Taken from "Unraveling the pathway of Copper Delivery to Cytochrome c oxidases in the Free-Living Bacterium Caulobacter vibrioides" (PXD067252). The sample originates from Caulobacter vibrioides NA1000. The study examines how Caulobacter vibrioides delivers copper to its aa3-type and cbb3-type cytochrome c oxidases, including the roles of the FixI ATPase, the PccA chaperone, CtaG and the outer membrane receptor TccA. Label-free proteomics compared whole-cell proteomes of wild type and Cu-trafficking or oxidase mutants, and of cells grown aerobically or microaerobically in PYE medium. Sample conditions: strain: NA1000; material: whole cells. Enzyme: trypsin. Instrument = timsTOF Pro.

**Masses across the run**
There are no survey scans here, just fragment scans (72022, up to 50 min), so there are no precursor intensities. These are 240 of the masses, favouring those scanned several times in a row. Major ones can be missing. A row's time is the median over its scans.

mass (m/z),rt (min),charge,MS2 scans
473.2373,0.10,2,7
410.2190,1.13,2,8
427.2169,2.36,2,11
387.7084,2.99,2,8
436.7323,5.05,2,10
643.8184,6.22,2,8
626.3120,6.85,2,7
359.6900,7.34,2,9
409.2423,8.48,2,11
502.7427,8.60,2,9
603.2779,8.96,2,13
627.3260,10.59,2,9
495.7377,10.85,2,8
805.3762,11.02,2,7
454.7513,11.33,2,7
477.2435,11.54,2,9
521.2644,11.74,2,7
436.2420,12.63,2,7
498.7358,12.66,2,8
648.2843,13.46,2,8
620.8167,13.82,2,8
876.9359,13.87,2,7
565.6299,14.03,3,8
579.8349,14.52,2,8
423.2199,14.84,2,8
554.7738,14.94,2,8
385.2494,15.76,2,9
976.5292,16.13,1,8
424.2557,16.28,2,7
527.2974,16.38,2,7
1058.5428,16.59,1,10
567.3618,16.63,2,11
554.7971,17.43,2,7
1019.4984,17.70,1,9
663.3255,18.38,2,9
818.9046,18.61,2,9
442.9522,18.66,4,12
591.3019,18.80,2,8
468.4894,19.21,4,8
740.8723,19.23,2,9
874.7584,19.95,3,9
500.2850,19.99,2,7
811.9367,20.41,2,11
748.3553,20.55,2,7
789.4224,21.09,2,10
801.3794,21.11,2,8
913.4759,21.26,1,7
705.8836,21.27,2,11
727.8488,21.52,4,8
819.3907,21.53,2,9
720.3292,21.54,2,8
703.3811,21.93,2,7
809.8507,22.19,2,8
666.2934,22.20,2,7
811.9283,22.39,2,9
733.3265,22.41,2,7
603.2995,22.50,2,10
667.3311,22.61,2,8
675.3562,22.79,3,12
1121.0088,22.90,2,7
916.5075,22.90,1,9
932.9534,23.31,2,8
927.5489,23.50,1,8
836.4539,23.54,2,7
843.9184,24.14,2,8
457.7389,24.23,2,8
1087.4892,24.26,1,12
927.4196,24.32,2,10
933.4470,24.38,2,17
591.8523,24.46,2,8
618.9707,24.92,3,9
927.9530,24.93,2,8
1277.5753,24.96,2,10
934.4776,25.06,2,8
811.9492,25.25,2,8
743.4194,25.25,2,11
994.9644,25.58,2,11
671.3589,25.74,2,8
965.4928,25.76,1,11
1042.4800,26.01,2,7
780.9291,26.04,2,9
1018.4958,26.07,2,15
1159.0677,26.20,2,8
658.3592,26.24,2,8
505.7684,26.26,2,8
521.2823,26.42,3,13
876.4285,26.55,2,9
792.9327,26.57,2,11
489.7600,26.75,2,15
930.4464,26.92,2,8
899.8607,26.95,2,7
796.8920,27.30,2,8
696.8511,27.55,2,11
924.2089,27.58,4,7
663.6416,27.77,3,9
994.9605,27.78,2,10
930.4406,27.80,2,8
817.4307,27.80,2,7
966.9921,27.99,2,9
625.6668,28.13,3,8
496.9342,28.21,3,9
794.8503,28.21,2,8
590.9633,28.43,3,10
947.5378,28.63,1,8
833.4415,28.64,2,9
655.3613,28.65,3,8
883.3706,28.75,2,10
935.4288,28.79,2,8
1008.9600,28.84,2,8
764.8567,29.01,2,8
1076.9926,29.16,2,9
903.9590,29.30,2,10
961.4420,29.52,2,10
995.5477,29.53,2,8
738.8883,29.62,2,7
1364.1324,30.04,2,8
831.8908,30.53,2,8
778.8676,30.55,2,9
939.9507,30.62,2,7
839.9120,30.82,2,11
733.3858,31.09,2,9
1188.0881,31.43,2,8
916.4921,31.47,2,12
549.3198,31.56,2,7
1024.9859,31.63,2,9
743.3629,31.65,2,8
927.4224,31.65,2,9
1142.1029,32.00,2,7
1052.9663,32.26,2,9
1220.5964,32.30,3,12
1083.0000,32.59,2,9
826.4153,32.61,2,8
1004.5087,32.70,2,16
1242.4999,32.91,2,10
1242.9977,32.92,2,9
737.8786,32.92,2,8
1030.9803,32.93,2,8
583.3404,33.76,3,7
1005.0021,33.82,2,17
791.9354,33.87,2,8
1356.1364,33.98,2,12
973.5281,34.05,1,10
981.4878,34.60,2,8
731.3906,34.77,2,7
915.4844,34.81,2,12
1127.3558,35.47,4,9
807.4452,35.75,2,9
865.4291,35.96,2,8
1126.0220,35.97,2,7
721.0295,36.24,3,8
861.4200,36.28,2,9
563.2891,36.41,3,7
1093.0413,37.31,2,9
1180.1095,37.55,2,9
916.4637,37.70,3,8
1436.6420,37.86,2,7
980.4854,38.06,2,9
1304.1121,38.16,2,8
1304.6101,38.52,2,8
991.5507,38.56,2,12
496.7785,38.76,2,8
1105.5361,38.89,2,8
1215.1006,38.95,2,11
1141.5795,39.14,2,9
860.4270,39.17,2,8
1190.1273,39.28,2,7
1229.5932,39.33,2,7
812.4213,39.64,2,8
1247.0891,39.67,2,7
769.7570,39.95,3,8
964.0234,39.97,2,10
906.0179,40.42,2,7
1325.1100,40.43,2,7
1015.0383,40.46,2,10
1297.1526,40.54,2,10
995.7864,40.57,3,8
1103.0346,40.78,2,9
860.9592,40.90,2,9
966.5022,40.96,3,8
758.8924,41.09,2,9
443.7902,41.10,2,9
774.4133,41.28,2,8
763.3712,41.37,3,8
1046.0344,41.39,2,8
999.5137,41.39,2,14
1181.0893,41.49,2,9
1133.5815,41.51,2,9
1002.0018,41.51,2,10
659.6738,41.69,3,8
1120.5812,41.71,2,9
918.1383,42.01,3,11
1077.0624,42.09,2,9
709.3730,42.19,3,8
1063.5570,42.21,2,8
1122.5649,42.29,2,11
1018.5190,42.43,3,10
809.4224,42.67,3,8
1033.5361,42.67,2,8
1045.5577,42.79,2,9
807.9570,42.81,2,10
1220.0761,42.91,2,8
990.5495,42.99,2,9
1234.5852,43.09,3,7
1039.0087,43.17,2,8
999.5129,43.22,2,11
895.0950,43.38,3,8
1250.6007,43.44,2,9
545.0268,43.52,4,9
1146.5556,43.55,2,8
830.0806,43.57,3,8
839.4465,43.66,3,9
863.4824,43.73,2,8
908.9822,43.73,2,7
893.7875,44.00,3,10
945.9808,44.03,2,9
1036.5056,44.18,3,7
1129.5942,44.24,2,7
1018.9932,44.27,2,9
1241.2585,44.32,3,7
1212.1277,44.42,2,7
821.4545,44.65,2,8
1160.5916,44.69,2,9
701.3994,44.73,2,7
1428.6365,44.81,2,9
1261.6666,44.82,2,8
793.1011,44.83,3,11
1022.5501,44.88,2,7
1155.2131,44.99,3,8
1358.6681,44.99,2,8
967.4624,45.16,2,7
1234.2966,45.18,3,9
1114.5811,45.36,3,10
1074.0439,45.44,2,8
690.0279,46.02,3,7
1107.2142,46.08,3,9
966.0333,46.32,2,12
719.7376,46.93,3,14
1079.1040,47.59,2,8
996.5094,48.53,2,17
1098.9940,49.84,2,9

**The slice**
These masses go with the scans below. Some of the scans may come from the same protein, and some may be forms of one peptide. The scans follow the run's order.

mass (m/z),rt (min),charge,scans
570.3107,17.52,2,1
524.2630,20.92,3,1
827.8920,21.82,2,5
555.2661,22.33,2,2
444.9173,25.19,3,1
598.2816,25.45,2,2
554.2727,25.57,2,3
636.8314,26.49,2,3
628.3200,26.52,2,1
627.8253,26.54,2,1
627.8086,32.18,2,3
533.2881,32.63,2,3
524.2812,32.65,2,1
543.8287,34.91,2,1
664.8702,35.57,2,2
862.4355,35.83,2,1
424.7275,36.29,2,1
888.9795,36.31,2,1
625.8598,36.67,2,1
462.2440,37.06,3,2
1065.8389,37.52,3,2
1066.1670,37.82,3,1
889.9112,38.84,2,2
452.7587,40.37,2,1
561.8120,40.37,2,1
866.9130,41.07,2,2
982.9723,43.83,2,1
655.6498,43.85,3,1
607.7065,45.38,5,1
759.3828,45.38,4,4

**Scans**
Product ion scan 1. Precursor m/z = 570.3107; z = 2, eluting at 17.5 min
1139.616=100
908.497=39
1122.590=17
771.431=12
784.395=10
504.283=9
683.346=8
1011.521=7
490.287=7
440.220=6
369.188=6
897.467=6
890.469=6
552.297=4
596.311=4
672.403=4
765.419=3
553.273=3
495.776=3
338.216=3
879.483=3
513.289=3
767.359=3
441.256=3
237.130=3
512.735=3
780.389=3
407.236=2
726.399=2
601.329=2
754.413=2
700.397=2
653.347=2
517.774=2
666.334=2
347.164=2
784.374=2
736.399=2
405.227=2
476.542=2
Annotation: 338.216 is b3-H2O, 369.188 is y3, 407.236 is internal-VAHV, 440.220 is y4, 495.776 is b10-NH3^2+, 504.283 is b10^2+, 596.311 is y6, 601.329 is b6, 672.403 is a7, 683.346 is y7, 700.397 is b7, 754.413 is b8-NH3, 767.359 is y8-NH3, 771.431 is b8, 784.395 is y8, 879.483 is y9-H2O, 890.469 is b9-H2O, 897.467 is y9, 908.497 is b9, 1011.521 is y10, 1139.616 is precursor
Interpretation: KNITSGVAHVN (0.99)
Protein: Small ribosomal subunit protein uS11 (rpsK, B8H4F7)

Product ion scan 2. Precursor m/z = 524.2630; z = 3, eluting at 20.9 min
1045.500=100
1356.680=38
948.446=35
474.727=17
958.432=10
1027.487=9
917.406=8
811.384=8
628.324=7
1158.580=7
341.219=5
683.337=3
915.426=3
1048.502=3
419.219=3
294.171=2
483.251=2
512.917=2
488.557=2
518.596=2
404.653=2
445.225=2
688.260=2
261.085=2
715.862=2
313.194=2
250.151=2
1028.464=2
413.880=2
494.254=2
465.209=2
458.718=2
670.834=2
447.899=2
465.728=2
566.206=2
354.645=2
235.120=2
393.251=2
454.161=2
Annotation: 235.120 is internal-PH, 341.219 is y3, 419.219 is y11^3+, 474.727 is y8^2+, 518.596 is precursor-NH3^3+, 628.324 is y11^2+, 811.384 is y7, 948.446 is y8, 1028.464 is y9-NH3, 1045.500 is y9, 1158.580 is y10, 1356.680 is y12
Interpretation: DVTPIPHN[Ammonia-loss]GC[Carbamidomethyl]RPPK (0.70)
Protein: Small ribosomal subunit protein uS11 (rpsK, B8H4F7), if the peptide is right

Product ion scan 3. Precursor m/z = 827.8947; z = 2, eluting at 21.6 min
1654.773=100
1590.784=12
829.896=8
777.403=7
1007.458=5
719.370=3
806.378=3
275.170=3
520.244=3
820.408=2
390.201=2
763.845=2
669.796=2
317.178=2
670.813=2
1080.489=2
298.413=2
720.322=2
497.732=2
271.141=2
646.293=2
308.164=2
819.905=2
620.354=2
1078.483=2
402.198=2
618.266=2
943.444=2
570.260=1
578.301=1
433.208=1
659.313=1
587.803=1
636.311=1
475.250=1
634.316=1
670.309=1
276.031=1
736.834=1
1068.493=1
Annotation: 275.170 is y3, 317.178 is b3, 390.201 is y4, 497.732 is b9^2+, 669.796 is y13^2+, 719.370 is b7, 720.322 is y14^2+, 763.845 is y15^2+, 943.444 is y10-CH4SO, 1007.458 is y10, 1078.483 is y11, 1654.773 is precursor
Interpretation: KSTPYAAQM[Oxidation]AAEDAGK (0.90)
Protein: Small ribosomal subunit protein uS11 (rpsK, B8H4F7)

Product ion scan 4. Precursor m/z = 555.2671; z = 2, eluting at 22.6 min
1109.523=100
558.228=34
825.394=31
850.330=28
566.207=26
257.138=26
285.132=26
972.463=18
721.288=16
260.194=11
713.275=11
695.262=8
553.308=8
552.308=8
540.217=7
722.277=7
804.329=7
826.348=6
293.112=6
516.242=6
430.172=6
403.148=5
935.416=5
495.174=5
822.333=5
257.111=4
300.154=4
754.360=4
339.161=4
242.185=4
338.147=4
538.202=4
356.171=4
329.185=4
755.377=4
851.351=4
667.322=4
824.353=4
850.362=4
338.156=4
Annotation: 242.185 is y2-H2O, 257.138 is a2, 260.194 is y2, 285.132 is b2, 293.112 is internal-YE, 338.156 is b3-H2O, 356.171 is b3, 540.217 is b5-H2O, 552.308 is y4, 558.228 is b5, 667.322 is y5, 721.288 is b6, 754.360 is y6, 822.333 is a7, 825.394 is y7, 850.330 is b7, 972.463 is y8, 1109.523 is precursor
Interpretation: HFASDYEIK (0.99)
Protein: 2-oxoglutarate-dependent ethylene/succinate-forming enzyme (CCNA_00200, A0A0H3C4P2)

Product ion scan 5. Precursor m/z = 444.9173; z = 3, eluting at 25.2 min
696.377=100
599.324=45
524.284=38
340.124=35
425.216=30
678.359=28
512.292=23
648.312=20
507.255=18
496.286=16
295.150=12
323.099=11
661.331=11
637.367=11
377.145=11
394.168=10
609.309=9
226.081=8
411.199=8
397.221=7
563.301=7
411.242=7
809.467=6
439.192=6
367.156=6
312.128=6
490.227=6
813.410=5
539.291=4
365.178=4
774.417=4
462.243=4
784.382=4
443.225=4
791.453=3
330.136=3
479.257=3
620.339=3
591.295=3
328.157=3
Annotation: 295.150 is y2-NH3, 312.128 is internal-T[Dehydrated]NN, 397.221 is a4, 411.199 is internal-T[Dehydrated]NNV, 411.242 is y3, 425.216 is b4, 496.286 is a5, 507.255 is b5-NH3, 512.292 is y4, 524.284 is b5, 599.324 is y5, 620.339 is b6-NH3, 637.367 is b6, 678.359 is y6-H2O, 696.377 is y6, 791.453 is y7-H2O, 809.467 is y7
Interpretation: LT[Dehydrated]NNVLPSTVHR (0.85)
Protein: 2-oxoglutarate-dependent ethylene/succinate-forming enzyme (CCNA_00200, A0A0H3C4P2)

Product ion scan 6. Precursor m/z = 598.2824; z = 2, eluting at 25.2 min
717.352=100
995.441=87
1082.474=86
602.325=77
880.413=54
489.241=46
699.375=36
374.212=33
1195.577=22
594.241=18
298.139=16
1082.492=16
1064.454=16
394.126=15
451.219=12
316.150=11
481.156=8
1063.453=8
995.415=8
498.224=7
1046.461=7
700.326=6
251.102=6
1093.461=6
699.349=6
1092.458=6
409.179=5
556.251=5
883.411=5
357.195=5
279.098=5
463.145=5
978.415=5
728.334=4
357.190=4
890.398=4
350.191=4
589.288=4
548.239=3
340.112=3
Annotation: 251.102 is internal-DY-CO, 279.098 is internal-DY, 298.139 is b3-H2O, 316.150 is b3, 357.190 is y3-NH3, 374.212 is y3, 394.126 is internal-DYD, 481.156 is internal-SDYD, 489.241 is y4, 498.224 is y8^2+, 594.241 is b5, 602.325 is y5, 700.326 is y6-NH3, 717.352 is y6, 880.413 is y7, 978.415 is y8-NH3, 995.441 is y8, 1064.454 is y9-H2O, 1082.474 is y9
Interpretation: LSDYDLDQAR (0.99)
Protein: 2-oxoglutarate-dependent ethylene/succinate-forming enzyme (CCNA_00200, A0A0H3C4P2)

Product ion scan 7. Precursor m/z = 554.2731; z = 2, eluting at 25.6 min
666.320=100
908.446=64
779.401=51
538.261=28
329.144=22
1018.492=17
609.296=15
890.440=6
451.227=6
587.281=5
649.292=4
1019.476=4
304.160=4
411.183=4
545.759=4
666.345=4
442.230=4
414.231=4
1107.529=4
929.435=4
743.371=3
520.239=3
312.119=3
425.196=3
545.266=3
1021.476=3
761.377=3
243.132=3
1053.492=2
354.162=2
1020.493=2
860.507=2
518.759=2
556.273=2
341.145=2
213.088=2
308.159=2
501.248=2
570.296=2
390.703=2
Annotation: 243.132 is internal-EL, 304.160 is y2, 312.119 is b3-NH3, 329.144 is b3, 414.231 is a4, 425.196 is b4-NH3, 442.230 is b4, 451.227 is y3, 518.759 is y9^2+, 538.261 is y4, 545.266 is precursor-H2O^2+, 545.759 is precursor-NH3^2+, 570.296 is b6, 609.296 is y5, 649.292 is y6-NH3, 666.320 is y6, 779.401 is y7, 890.440 is y8-H2O, 908.446 is y8, 1018.492 is y9-H2O, 1019.476 is y9-NH3
Interpretation: AQELGASFER (0.99)
Protein: 2-oxoglutarate-dependent ethylene/succinate-forming enzyme (CCNA_00200, A0A0H3C4P2)

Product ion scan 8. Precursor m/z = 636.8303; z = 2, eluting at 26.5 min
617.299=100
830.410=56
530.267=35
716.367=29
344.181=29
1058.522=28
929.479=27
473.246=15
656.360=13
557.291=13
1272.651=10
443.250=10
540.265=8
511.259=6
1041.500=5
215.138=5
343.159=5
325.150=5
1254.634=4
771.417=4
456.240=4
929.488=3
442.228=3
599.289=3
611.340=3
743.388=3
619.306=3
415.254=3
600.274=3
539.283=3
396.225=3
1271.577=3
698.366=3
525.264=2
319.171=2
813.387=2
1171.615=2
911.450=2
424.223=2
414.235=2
Annotation: 215.138 is b2, 319.171 is y3, 325.150 is internal-EVN-H2O, 343.159 is internal-EVN, 344.181 is b3, 415.254 is a4, 442.228 is internal-EVNV, 443.250 is b4, 456.240 is y10-H2O^2+, 473.246 is y5, 530.267 is y6, 539.283 is b5-H2O, 540.265 is b5-NH3, 557.291 is b5, 599.289 is y7-H2O, 600.274 is y7-NH3, 617.299 is y7, 656.360 is b6, 716.367 is y8, 743.388 is b7, 813.387 is y9-NH3, 830.410 is y9, 929.479 is y10, 1041.500 is y11-NH3, 1058.522 is y11, 1171.615 is y12, 1272.651 is precursor
Interpretation: TLEVNVSGPGSGR (0.99)
Protein: Small ribosomal subunit protein uS11 (rpsK, B8H4F7)

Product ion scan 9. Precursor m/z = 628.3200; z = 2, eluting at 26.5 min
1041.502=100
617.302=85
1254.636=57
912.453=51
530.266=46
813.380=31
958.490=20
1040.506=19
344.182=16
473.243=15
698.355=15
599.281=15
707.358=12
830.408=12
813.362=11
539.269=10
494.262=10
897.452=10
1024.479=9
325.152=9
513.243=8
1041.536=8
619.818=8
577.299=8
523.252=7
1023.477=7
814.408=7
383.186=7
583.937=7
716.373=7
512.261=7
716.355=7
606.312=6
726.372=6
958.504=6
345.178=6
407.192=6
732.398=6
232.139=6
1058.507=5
Compared with scan 8, the neutral mass is about 17.02 Da lighter. The peaks in common include that scan's b3, y5, y6, y7 and y8. Moved by the same mass: scan 8's b7 to 726.372, y9 to 813.380, y10 to 912.453, y11 to 1041.502.
Annotation: 232.139 is y2, 344.182 is b3, 407.192 is y9^2+, 473.243 is y5, 512.261 is y6-H2O, 513.243 is y6-NH3, 530.266 is y6, 599.281 is y7-H2O, 617.302 is y7, 698.355 is y8-H2O, 716.373 is y8, 726.372 is b7, 813.380 is y9, 912.453 is y10, 1023.477 is y11-H2O, 1024.479 is b11, 1041.502 is y11
Interpretation: TLEVN[Ammonia-loss]VSGPGSGR (0.65)
Protein: Small ribosomal subunit protein uS11 (rpsK, B8H4F7), if the peptide is right

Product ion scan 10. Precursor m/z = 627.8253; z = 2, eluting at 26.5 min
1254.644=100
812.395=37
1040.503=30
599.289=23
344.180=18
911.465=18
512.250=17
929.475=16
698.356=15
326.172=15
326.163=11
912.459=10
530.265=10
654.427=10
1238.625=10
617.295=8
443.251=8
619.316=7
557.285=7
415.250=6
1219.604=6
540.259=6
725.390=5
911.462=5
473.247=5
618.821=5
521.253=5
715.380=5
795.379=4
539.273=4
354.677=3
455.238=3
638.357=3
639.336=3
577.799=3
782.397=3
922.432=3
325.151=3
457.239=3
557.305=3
Relative to scan 8, the neutral mass is about 18.01 Da lighter. The peaks in common include that scan's b3, b4, b5, y5 and y6. Shifted by that mass: scan 8's b7 to 725.390, y7 to 599.289, y8 to 698.356, y9 to 812.395, y10 to 911.465.
Annotation: 326.172 is b3-H2O, 344.180 is b3, 415.250 is a4, 443.251 is b4, 455.238 is y5-H2O, 473.247 is y5, 512.250 is y6-H2O, 530.265 is y6, 539.273 is b5-H2O, 540.259 is b5-NH3, 557.285 is b5, 599.289 is y7, 618.821 is precursor-H2O^2+, 619.316 is precursor-NH3^2+, 638.357 is b6-H2O, 639.336 is b6-NH3, 698.356 is y8, 725.390 is b7, 782.397 is b8, 795.379 is y9-NH3, 812.395 is y9, 911.465 is y10, 1040.503 is y11, 1254.644 is precursor
Interpretation: TLEVNVS[Dehydrated]GPGSGR (0.80) or TLEVNVSGPGS[Dehydrated]GR (0.10)
These differ only in where the modification sits.
Protein: Small ribosomal subunit protein uS11 (rpsK, B8H4F7)

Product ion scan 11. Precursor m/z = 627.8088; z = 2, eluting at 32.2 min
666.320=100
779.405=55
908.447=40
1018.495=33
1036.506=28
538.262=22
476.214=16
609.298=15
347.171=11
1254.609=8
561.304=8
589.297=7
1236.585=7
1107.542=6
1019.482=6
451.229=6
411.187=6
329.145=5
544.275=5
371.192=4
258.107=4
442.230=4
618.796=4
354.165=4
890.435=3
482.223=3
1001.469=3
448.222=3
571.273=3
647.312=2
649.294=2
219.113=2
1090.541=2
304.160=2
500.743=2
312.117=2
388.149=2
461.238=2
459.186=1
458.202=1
Against scan 7, the neutral mass is about 147.07 Da heavier. Recurring here: scan 7's y2, y3, y4, y5, y6, y7 and y8. Shifted by that mass: scan 7's b3 to 476.214 (b4 here), b4 to 589.297 (b5 here).
Annotation: 219.113 is b2, 258.107 is internal-QE, 304.160 is y2, 329.145 is internal-AQE, 347.171 is b3, 371.192 is internal-QEL, 442.230 is internal-AQEL, 448.222 is a4, 451.229 is y3, 458.202 is b4-H2O, 459.186 is b4-NH3, 476.214 is b4, 538.262 is y4, 561.304 is a5, 589.297 is b5, 609.298 is y5, 649.294 is y6-NH3, 666.320 is y6, 779.405 is y7, 890.435 is y8-H2O, 908.447 is y8, 1018.495 is y9-H2O, 1019.482 is y9-NH3, 1036.506 is y9, 1107.542 is y10, 1254.609 is precursor
Interpretation: FAQELGASFER (0.99)
Protein: 2-oxoglutarate-dependent ethylene/succinate-forming enzyme (CCNA_00200, A0A0H3C4P2)

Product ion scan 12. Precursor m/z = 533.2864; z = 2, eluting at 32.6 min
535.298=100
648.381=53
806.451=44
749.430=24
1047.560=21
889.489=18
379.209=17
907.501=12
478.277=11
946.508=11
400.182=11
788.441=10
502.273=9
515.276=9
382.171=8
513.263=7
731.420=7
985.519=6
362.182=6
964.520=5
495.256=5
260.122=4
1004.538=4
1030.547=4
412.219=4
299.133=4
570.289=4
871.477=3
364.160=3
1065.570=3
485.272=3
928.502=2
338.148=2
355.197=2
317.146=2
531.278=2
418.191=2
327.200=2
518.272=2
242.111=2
Annotation: 242.111 is b3-H2O, 260.122 is b3, 299.133 is b4-H2O, 317.146 is b4, 362.182 is y3-NH3, 379.209 is y3, 400.182 is b5-H2O, 418.191 is b5, 478.277 is y4, 513.263 is b6-H2O, 518.272 is y5-NH3, 531.278 is b6, 535.298 is y5, 570.289 is b7-H2O, 648.381 is y6, 731.420 is y7-H2O, 749.430 is y7, 788.441 is y8-H2O, 806.451 is y8, 889.489 is y9-H2O, 907.501 is y9, 946.508 is y10-H2O, 964.520 is y10, 1065.570 is precursor
Interpretation: TGTGTLGVFGR (0.99)
Protein: Thymidylate synthase (thyA, Q9A6H0)

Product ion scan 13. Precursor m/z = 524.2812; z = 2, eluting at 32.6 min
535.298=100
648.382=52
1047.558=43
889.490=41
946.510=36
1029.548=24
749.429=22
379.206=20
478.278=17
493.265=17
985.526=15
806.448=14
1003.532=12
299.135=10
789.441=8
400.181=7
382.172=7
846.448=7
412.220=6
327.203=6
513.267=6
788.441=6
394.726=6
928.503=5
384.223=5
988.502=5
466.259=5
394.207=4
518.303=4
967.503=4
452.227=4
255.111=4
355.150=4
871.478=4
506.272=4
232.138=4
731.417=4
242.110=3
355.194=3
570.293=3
Compared with scan 12, the neutral mass is about 18.01 Da lighter. Recurring here: that scan's y3, y4, y5, y6, y7 and y8. Shifted by that mass: scan 12's b3 to 242.110, b4 to 299.135, b5 to 400.181, b6 to 513.267, y9 to 889.490.
Annotation: 232.138 is y2, 242.110 is b3, 299.135 is b4, 379.206 is y3, 382.172 is b5-H2O, 394.726 is y8-H2O^2+, 400.181 is b5, 478.278 is y4, 513.267 is b6, 535.298 is y5, 570.293 is b7, 648.382 is y6, 731.417 is y7-H2O, 749.429 is y7, 788.441 is y8-H2O, 806.448 is y8, 871.478 is y9-H2O, 889.490 is y9, 928.503 is y10-H2O, 946.510 is y10, 1047.558 is precursor
Interpretation: TGT[Dehydrated]GTLGVFGR (0.90)
Protein: Thymidylate synthase (thyA, Q9A6H0)

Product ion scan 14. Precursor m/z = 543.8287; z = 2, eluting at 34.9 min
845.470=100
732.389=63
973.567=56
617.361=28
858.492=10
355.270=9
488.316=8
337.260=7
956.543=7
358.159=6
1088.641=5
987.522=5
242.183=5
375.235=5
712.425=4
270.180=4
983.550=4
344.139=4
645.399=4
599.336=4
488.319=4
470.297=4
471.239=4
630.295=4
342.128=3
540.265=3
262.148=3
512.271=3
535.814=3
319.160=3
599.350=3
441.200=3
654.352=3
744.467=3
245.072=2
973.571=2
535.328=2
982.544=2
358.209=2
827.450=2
Annotation: 242.183 is b2, 262.148 is y2, 337.260 is b3-H2O, 355.270 is b3, 358.159 is internal-LDE, 358.209 is y3-NH3, 375.235 is y3, 470.297 is b4, 488.319 is y4, 599.336 is b5, 599.350 is y5-H2O, 617.361 is y5, 712.425 is b6, 732.389 is y6, 845.470 is y7, 956.543 is y8-NH3, 973.567 is y8
Interpretation: LKLDELISR (0.99)
Protein: NAD/mycothiol-dependent formaldehyde dehydrogenase (CCNA_03124, A0A0H3CBH0)

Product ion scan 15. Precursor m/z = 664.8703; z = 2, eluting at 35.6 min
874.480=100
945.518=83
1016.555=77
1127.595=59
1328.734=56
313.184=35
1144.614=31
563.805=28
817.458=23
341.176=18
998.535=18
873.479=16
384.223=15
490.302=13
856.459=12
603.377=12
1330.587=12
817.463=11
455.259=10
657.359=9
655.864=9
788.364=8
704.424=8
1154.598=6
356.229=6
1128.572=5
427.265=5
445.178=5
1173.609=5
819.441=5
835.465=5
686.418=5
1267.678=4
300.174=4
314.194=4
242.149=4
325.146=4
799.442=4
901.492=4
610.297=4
Annotation: nothing assigned
Interpretation: unknown

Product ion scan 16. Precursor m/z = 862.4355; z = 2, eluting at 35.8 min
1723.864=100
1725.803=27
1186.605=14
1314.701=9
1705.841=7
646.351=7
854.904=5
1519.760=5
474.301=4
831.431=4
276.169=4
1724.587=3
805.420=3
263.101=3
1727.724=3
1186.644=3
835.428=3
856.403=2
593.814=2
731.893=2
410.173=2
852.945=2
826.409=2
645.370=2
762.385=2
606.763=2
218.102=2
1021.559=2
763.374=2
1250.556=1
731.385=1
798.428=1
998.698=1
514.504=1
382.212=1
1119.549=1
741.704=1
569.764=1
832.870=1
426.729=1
Annotation: 263.101 is b2, 410.173 is b3, 474.301 is y4, 593.814 is y11^2+, 646.351 is y6, 731.385 is y13^2+, 731.893 is y13^2+ isotope, 835.428 is b7, 1186.605 is y11, 1250.556 is b11, 1314.701 is y12, 1723.864 is precursor
Interpretation: DFFKPTVQDGN[Deamidated]SVLR (0.80) or DFFKPTVQ[Deamidated]DGNSVLR (0.05)
These differ only in where the modification sits.
Protein: 2-oxoglutarate-dependent ethylene/succinate-forming enzyme (CCNA_00200, A0A0H3C4P2)

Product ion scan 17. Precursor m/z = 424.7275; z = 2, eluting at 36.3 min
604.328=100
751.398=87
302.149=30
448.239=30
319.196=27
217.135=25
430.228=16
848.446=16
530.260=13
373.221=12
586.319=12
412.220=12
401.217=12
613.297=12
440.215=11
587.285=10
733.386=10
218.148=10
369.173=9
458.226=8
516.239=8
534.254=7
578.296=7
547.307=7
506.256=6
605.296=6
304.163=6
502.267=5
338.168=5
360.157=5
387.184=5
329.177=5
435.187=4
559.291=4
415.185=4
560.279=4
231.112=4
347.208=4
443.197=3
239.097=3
Annotation: 217.135 is a2, 218.148 is y2, 302.149 is b3, 304.163 is internal-FGV, 319.196 is y3, 373.221 is a4, 387.184 is internal-GVET, 401.217 is b4, 430.228 is y4-H2O, 448.239 is y4, 502.267 is a5, 530.260 is b5, 547.307 is y5, 586.319 is y6-H2O, 604.328 is y6, 613.297 is b6-H2O, 733.386 is y7-H2O, 751.398 is y7, 848.446 is precursor
Interpretation: PFGVETAK (0.99)
Protein: 2-oxoglutarate-dependent ethylene/succinate-forming enzyme (CCNA_00200, A0A0H3C4P2)

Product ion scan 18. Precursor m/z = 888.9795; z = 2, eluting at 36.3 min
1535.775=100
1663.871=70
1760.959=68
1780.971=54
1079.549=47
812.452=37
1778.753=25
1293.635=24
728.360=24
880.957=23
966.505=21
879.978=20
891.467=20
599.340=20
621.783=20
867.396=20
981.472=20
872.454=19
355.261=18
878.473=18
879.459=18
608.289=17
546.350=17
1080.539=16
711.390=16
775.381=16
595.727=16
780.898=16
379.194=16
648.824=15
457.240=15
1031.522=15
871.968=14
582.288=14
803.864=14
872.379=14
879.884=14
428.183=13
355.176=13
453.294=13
Annotation: 599.340 is b5, 812.452 is b7, 878.473 is y7, 879.978 is precursor-H2O^2+, 1079.549 is y9, 1293.635 is y11, 1535.775 is y13, 1663.871 is y14
Interpretation: IKLEDVNSAFDELKR (0.99)
Protein: NAD/mycothiol-dependent formaldehyde dehydrogenase (CCNA_03124, A0A0H3CBH0)

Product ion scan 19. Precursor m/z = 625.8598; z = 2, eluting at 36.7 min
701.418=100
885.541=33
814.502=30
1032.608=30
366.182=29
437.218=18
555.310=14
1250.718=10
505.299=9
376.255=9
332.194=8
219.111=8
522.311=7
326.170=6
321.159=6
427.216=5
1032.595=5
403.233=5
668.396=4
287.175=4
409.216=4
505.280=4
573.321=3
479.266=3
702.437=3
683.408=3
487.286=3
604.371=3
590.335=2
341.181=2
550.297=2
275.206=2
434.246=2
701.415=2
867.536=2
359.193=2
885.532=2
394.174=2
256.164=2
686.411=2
Annotation: 219.111 is b2, 275.206 is y2, 326.170 is internal-PVE, 332.194 is internal-FAL, 341.181 is internal-ETK-H2O, 359.193 is internal-ETK, 366.182 is b3, 376.255 is y3, 427.216 is internal-PVET, 437.218 is b4, 479.266 is internal-FFAL, 487.286 is y4-H2O, 505.299 is y4, 522.311 is a5, 550.297 is b5, 555.310 is internal-PVETK, 590.335 is y10^2+, 604.371 is y5, 683.408 is y6-H2O, 701.418 is y6, 814.502 is y7, 867.536 is y8-H2O, 885.541 is y8, 1032.608 is y9, 1250.718 is precursor
Interpretation: AFFALPVETKK (0.99)
Protein: 2-oxoglutarate-dependent ethylene/succinate-forming enzyme (CCNA_00200, A0A0H3C4P2)

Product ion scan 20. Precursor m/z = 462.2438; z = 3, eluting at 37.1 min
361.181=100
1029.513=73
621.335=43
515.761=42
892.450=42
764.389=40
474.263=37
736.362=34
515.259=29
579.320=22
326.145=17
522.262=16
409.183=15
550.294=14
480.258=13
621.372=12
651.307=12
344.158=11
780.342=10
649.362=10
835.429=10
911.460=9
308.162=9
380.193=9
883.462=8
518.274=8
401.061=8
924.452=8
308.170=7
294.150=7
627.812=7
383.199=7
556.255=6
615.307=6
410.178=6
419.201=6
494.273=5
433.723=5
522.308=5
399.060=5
Annotation: 308.170 is internal-LHG, 344.158 is y3-NH3, 361.181 is y3, 380.193 is internal-ELH, 409.183 is internal-HGVD, 474.263 is y4, 515.259 is y9^2+, 550.294 is b5, 621.335 is y5, 621.372 is a6, 627.812 is y11-NH3^2+, 649.362 is b6, 736.362 is y6, 764.389 is b7, 835.429 is y7, 883.462 is a8, 892.450 is y8, 911.460 is b8, 1029.513 is y9
Interpretation: IELHGVDFLGER (0.99)
Protein: NAD/mycothiol-dependent formaldehyde dehydrogenase (CCNA_03124, A0A0H3CBH0)

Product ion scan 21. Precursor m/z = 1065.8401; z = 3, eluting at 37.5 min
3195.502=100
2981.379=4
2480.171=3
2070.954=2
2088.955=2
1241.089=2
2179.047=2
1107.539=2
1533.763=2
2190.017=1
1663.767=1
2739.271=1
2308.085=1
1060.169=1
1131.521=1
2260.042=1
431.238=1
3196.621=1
Annotation: 431.238 is y3, 1060.169 is precursor-NH3^3+, 1107.539 is y9, 1131.521 is b10, 1533.763 is y13, 2070.954 is b18-H2O, 2088.955 is b18, 2179.047 is y18, 2190.017 is b19, 2308.085 is y19, 2480.171 is y21, 2739.271 is y23, 2981.379 is y25, 3195.502 is precursor
Interpretation: TLQNC[Carbamidomethyl]VTAENPDRYPESITADEFLQQR (0.90)
Protein: 2-oxoglutarate-dependent ethylene/succinate-forming enzyme (CCNA_00200, A0A0H3C4P2)

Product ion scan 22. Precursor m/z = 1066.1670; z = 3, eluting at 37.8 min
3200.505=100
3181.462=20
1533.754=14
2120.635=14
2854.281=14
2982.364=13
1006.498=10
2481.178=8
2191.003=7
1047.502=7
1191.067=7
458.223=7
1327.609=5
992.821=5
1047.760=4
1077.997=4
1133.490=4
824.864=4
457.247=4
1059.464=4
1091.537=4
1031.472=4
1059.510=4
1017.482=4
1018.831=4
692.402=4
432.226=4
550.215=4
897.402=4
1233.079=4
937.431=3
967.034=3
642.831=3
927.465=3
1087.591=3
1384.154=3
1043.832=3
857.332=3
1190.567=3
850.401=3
Annotation: 457.247 is b4, 1006.498 is y8, 1017.482 is b9, 1190.567 is y20^2+, 1191.067 is y20^2+ isotope, 1533.754 is y13, 2191.003 is b19, 2481.178 is y21, 2854.281 is y24, 2982.364 is y25
Interpretation: TLQNC[Carbamidomethyl]VTAEN[Deamidated]PDRYPESITADEFLQQR (0.25) or TLQNC[Carbamidomethyl]VTAENPDRYPESITADEFLQQ[Deamidated]R (0.05) or TLQNC[Carbamidomethyl]VTAENPDRYPESITADEFLQ[Deamidated]QR (0.05)
These differ only in where the modification sits.
Protein: 2-oxoglutarate-dependent ethylene/succinate-forming enzyme (CCNA_00200, A0A0H3C4P2), if the peptide is right

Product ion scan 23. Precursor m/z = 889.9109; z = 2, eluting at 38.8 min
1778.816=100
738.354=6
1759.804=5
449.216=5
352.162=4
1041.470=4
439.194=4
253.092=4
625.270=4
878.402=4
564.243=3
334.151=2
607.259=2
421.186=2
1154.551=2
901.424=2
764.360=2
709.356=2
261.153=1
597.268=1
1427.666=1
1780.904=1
Annotation: 253.092 is b2, 261.153 is y3, 334.151 is b3-H2O, 352.162 is b3, 421.186 is b4-H2O, 439.194 is b4, 449.216 is y5, 564.243 is y6, 607.259 is b5-H2O, 625.270 is b5, 738.354 is b6, 764.360 is y8, 878.402 is y9, 901.424 is b7, 1041.470 is y10, 1154.551 is y11, 1427.666 is y13, 1778.816 is precursor
Interpretation: HDVSWLYNSLDGMGGK (0.99)
Protein: 2-oxoglutarate-dependent ethylene/succinate-forming enzyme (CCNA_00200, A0A0H3C4P2)

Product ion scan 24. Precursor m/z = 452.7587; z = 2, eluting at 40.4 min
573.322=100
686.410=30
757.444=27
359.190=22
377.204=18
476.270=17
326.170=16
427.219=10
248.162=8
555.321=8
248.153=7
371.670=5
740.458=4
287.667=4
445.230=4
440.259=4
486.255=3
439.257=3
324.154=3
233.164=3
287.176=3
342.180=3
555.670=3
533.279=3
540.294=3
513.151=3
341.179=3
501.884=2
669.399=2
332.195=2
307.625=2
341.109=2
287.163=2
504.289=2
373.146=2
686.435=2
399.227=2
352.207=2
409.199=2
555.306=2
Annotation: 248.162 is y2, 287.163 is y5^2+, 326.170 is internal-PVE, 332.195 is b3, 359.190 is y3-H2O, 377.204 is y3, 427.219 is internal-PVET, 439.257 is internal-LPVE, 476.270 is y4, 555.321 is y5-H2O, 573.322 is y5, 686.410 is y6, 757.444 is y7
Interpretation: FALPVETK (0.99)
Protein: 2-oxoglutarate-dependent ethylene/succinate-forming enzyme (CCNA_00200, A0A0H3C4P2)

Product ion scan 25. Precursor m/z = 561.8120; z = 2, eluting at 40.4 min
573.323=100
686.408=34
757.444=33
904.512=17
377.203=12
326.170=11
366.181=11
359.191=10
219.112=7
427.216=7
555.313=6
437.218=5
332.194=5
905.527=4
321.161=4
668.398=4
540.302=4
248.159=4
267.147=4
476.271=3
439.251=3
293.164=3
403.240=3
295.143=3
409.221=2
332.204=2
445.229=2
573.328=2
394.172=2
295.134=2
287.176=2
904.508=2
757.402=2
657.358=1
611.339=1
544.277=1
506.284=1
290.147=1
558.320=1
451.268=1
Relative to scan 19, the neutral mass is about 128.10 Da lighter. The peaks in common include that scan's b2, b3 and b4. Shifted by that mass: that scan's y3 to 248.159 (y2 here), y4 to 377.203 (y3 here), y5 to 476.271 (y4 here), y6 to 573.323 (y5 here), y7 to 686.408 (y6 here).
Annotation: 219.112 is b2, 248.159 is y2, 267.147 is internal-FF-CO, 295.143 is internal-FF, 326.170 is internal-PVE, 332.194 is internal-FAL, 359.191 is y3-H2O, 366.181 is b3, 377.203 is y3, 409.221 is a4, 427.216 is internal-PVET, 437.218 is b4, 439.251 is internal-LPVE, 476.271 is y4, 555.313 is y5-H2O, 573.323 is y5, 668.398 is y6-H2O, 686.408 is y6, 757.444 is y7, 904.512 is y8
Interpretation: AFFALPVETK (0.99)
Protein: 2-oxoglutarate-dependent ethylene/succinate-forming enzyme (CCNA_00200, A0A0H3C4P2)

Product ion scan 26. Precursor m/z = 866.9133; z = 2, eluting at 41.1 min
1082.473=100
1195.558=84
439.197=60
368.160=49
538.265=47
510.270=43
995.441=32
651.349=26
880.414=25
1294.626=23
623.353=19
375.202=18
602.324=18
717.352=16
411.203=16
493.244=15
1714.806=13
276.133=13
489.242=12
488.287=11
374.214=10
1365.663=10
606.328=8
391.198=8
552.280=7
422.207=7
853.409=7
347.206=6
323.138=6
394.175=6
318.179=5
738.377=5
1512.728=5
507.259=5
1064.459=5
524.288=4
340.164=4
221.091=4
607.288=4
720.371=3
Compared with scan 6, the neutral mass is about 537.26 Da heavier. Recurring here: scan 6's y3, y4, y5, y6, y7, y8 and y9. Shifted by that mass: scan 6's b3 to 853.409 (b8 here).
Annotation: 221.091 is b2, 276.133 is internal-GFA, 318.179 is internal-FAV, 340.164 is a3, 368.160 is b3, 374.214 is y3, 375.202 is internal-GFAV, 411.203 is a4, 439.197 is b4, 489.242 is y4, 510.270 is a5, 538.265 is b5, 602.324 is y5, 623.353 is a6, 651.349 is b6, 717.352 is y6, 720.371 is b7-H2O, 738.377 is b7, 853.409 is b8, 880.414 is y7, 995.441 is y8, 1064.459 is y9-H2O, 1082.473 is y9, 1195.558 is y10, 1294.626 is y11, 1365.663 is y12, 1512.728 is y13
Interpretation: YGFAVLSDYDLDQAR (0.99)
Protein: 2-oxoglutarate-dependent ethylene/succinate-forming enzyme (CCNA_00200, A0A0H3C4P2)

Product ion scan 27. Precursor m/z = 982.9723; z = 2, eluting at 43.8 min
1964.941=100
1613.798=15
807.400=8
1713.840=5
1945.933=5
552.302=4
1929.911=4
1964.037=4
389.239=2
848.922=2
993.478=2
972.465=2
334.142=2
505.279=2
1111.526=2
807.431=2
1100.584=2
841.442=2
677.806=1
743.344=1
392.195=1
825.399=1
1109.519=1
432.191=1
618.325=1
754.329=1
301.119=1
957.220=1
Compared with scan 4, the neutral mass is about 855.41 Da heavier. Shared peaks include scan 4's y4, y7 and y8.
Annotation: 334.142 is b3-H2O, 389.239 is y3, 392.195 is internal-PFF, 505.279 is internal-PFFL, 552.302 is y4, 743.344 is b6, 807.400 is y13^2+, 825.399 is y7, 848.922 is y14-H2O^2+, 972.465 is y8, 993.478 is b8, 1109.519 is y9, 1613.798 is y13, 1964.941 is precursor
Interpretation: YSTPFFLHFASDYEIK (0.90)
Protein: 2-oxoglutarate-dependent ethylene/succinate-forming enzyme (CCNA_00200, A0A0H3C4P2)

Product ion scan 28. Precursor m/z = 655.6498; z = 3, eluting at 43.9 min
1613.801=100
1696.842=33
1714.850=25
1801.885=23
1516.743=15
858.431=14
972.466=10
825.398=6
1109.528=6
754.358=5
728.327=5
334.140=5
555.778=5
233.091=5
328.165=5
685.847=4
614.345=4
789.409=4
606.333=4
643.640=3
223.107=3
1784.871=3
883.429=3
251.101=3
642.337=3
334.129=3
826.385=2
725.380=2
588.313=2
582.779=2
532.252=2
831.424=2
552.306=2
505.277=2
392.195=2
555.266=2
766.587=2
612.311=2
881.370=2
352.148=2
Same neutral mass as scan 27, in a different charge state and at about the same time. Recurring here: that scan's y4, y7, y8, y9 and y13.
Annotation: 223.107 is a2, 233.091 is b2-H2O, 251.101 is b2, 334.140 is b3-H2O, 352.148 is b3, 392.195 is internal-PFF, 505.277 is internal-PFFL, 552.306 is y4, 555.266 is y9^2+, 642.337 is internal-PFFLH, 754.358 is y6, 789.409 is internal-PFFLHF, 825.398 is y7, 972.466 is y8, 1109.528 is y9, 1516.743 is y12, 1613.801 is y13, 1696.842 is y14-H2O, 1714.850 is y14, 1784.871 is y15-NH3, 1801.885 is y15
Interpretation: YSTPFFLHFASDYEIK (0.99)
Protein: 2-oxoglutarate-dependent ethylene/succinate-forming enzyme (CCNA_00200, A0A0H3C4P2)

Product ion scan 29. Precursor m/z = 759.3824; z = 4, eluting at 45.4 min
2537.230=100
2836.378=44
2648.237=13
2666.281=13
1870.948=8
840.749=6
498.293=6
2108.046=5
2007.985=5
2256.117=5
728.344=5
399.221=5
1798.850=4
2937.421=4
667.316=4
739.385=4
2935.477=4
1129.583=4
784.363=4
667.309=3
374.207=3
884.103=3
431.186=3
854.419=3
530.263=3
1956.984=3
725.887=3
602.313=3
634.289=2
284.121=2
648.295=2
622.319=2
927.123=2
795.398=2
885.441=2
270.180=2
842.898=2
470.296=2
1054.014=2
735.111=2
Annotation: 270.180 is internal-VGL, 470.296 is a5, 498.293 is b5, 530.263 is internal-PGEFV, 725.887 is y12^2+, 739.385 is y6, 885.441 is y15^2+, 927.123 is y24^3+, 1054.014 is y18^2+, 1129.583 is y9, 1870.948 is y16, 2007.985 is y17, 2537.230 is y22, 2648.237 is y23-H2O, 2666.281 is y23, 2836.378 is y25, 2935.477 is y26
Interpretation: VVGLEPGEFVHTFGDAHLYLNHLDQAR (0.90)
Protein: Thymidylate synthase (thyA, Q9A6H0)

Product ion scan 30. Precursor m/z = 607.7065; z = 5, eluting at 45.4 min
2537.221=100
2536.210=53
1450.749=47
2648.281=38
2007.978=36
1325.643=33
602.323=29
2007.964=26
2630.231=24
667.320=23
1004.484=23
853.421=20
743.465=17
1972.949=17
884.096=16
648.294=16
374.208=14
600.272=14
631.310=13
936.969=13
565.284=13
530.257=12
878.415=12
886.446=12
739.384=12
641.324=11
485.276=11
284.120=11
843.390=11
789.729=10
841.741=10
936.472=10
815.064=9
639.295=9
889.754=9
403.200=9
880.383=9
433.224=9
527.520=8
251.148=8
Same neutral mass as scan 29, at another charge and at about the same time. Shared peaks include scan 29's y6, y17 and y22.
Annotation: 251.148 is internal-HL, 374.208 is y3, 530.257 is internal-PGEFV, 565.284 is y9^2+, 602.323 is y5, 667.320 is internal-PGEFVH, 739.384 is y6, 853.421 is y7, 1004.484 is y17^2+, 1450.749 is y12, 2007.978 is y17, 2537.221 is y22, 2648.281 is y23-H2O
Interpretation: VVGLEPGEFVHTFGDAHLYLNHLDQAR (0.90)
Protein: Thymidylate synthase (thyA, Q9A6H0)

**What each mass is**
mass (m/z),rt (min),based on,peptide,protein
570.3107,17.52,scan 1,KNITSGVAHVN,rpsK
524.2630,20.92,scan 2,DVTPIPHN[Ammonia-loss]GC[Carbamidomethyl]RPPK (uncertain),"rpsK, if the peptide is right"
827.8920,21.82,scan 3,KSTPYAAQM[Oxidation]AAEDAGK,rpsK
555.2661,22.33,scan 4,HFASDYEIK,2-oxoglutarate-dependent ethylene/succinate-forming enzyme (A0A0H3C4P2)
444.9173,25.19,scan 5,LT[Dehydrated]NNVLPSTVHR,2-oxoglutarate-dependent ethylene/succinate-forming enzyme (A0A0H3C4P2)
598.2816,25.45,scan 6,LSDYDLDQAR,2-oxoglutarate-dependent ethylene/succinate-forming enzyme (A0A0H3C4P2)
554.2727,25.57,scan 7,AQELGASFER,2-oxoglutarate-dependent ethylene/succinate-forming enzyme (A0A0H3C4P2)
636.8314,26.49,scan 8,TLEVNVSGPGSGR,rpsK
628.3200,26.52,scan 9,TLEVN[Ammonia-loss]VSGPGSGR (uncertain),"rpsK, if the peptide is right"
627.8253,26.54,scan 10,TLEVNVS[Dehydrated]GPGSGR (site uncertain),rpsK
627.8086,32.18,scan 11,FAQELGASFER,2-oxoglutarate-dependent ethylene/succinate-forming enzyme (A0A0H3C4P2)
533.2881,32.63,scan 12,TGTGTLGVFGR,thyA
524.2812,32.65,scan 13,TGT[Dehydrated]GTLGVFGR,thyA
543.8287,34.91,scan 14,LKLDELISR,NAD/mycothiol-dependent formaldehyde dehydrogenase (A0A0H3CBH0)
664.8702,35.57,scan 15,unassigned,-
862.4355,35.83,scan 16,DFFKPTVQDGN[Deamidated]SVLR (site uncertain),2-oxoglutarate-dependent ethylene/succinate-forming enzyme (A0A0H3C4P2)
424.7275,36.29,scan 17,PFGVETAK,2-oxoglutarate-dependent ethylene/succinate-forming enzyme (A0A0H3C4P2)
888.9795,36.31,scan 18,IKLEDVNSAFDELKR,NAD/mycothiol-dependent formaldehyde dehydrogenase (A0A0H3CBH0)
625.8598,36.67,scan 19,AFFALPVETKK,2-oxoglutarate-dependent ethylene/succinate-forming enzyme (A0A0H3C4P2)
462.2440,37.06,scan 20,IELHGVDFLGER,NAD/mycothiol-dependent formaldehyde dehydrogenase (A0A0H3CBH0)
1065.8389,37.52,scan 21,TLQNC[Carbamidomethyl]VTAENPDRYPESITADEFLQQR,2-oxoglutarate-dependent ethylene/succinate-forming enzyme (A0A0H3C4P2)
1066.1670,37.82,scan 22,TLQNC[Carbamidomethyl]VTAEN[Deamidated]PDRYPESITADEFLQQR (only a guess),"2-oxoglutarate-dependent ethylene/succinate-forming enzyme (A0A0H3C4P2), if the peptide is right"
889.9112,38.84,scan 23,HDVSWLYNSLDGMGGK,2-oxoglutarate-dependent ethylene/succinate-forming enzyme (A0A0H3C4P2)
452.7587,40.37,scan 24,FALPVETK,2-oxoglutarate-dependent ethylene/succinate-forming enzyme (A0A0H3C4P2)
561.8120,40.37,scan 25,AFFALPVETK,2-oxoglutarate-dependent ethylene/succinate-forming enzyme (A0A0H3C4P2)
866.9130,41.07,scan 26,YGFAVLSDYDLDQAR,2-oxoglutarate-dependent ethylene/succinate-forming enzyme (A0A0H3C4P2)
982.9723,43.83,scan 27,YSTPFFLHFASDYEIK,2-oxoglutarate-dependent ethylene/succinate-forming enzyme (A0A0H3C4P2)
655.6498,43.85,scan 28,YSTPFFLHFASDYEIK,2-oxoglutarate-dependent ethylene/succinate-forming enzyme (A0A0H3C4P2)
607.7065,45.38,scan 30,VVGLEPGEFVHTFGDAHLYLNHLDQAR,thyA
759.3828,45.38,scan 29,VVGLEPGEFVHTFGDAHLYLNHLDQAR,thyA

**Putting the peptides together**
- Scans 1, 3, 8 and 10: 3 peptides of Small ribosomal subunit protein uS11 (rpsK, B8H4F7). These scans cover residues 14-24, 57-72 and 81-93 of its 129 residues. Scans 2 and 9 may belong here too.
- Scans 4, 5, 6, 7, 11, 16, 17, 19, 21, 23, 24, 25, 26, 27 and 28: 14 peptides of 2-oxoglutarate-dependent ethylene/succinate-forming enzyme (CCNA_00200, A0A0H3C4P2). These scans cover residues 21-46, 56-66, 80-87, 128-143, 157-171, 237-248 and 262-304 of its 311 residues. Scan 22 may belong here too.
- Scans 12, 13, 29 and 30: 2 peptides of Thymidylate synthase (thyA, Q9A6H0). These scans cover residues 38-48 and 207-233 of its 279 residues.
- Scans 14, 18 and 20: 3 peptides of NAD/mycothiol-dependent formaldehyde dehydrogenase (CCNA_03124, A0A0H3CBH0). These scans cover residues 292-303, 331-339 and 341-355 of its 366 residues.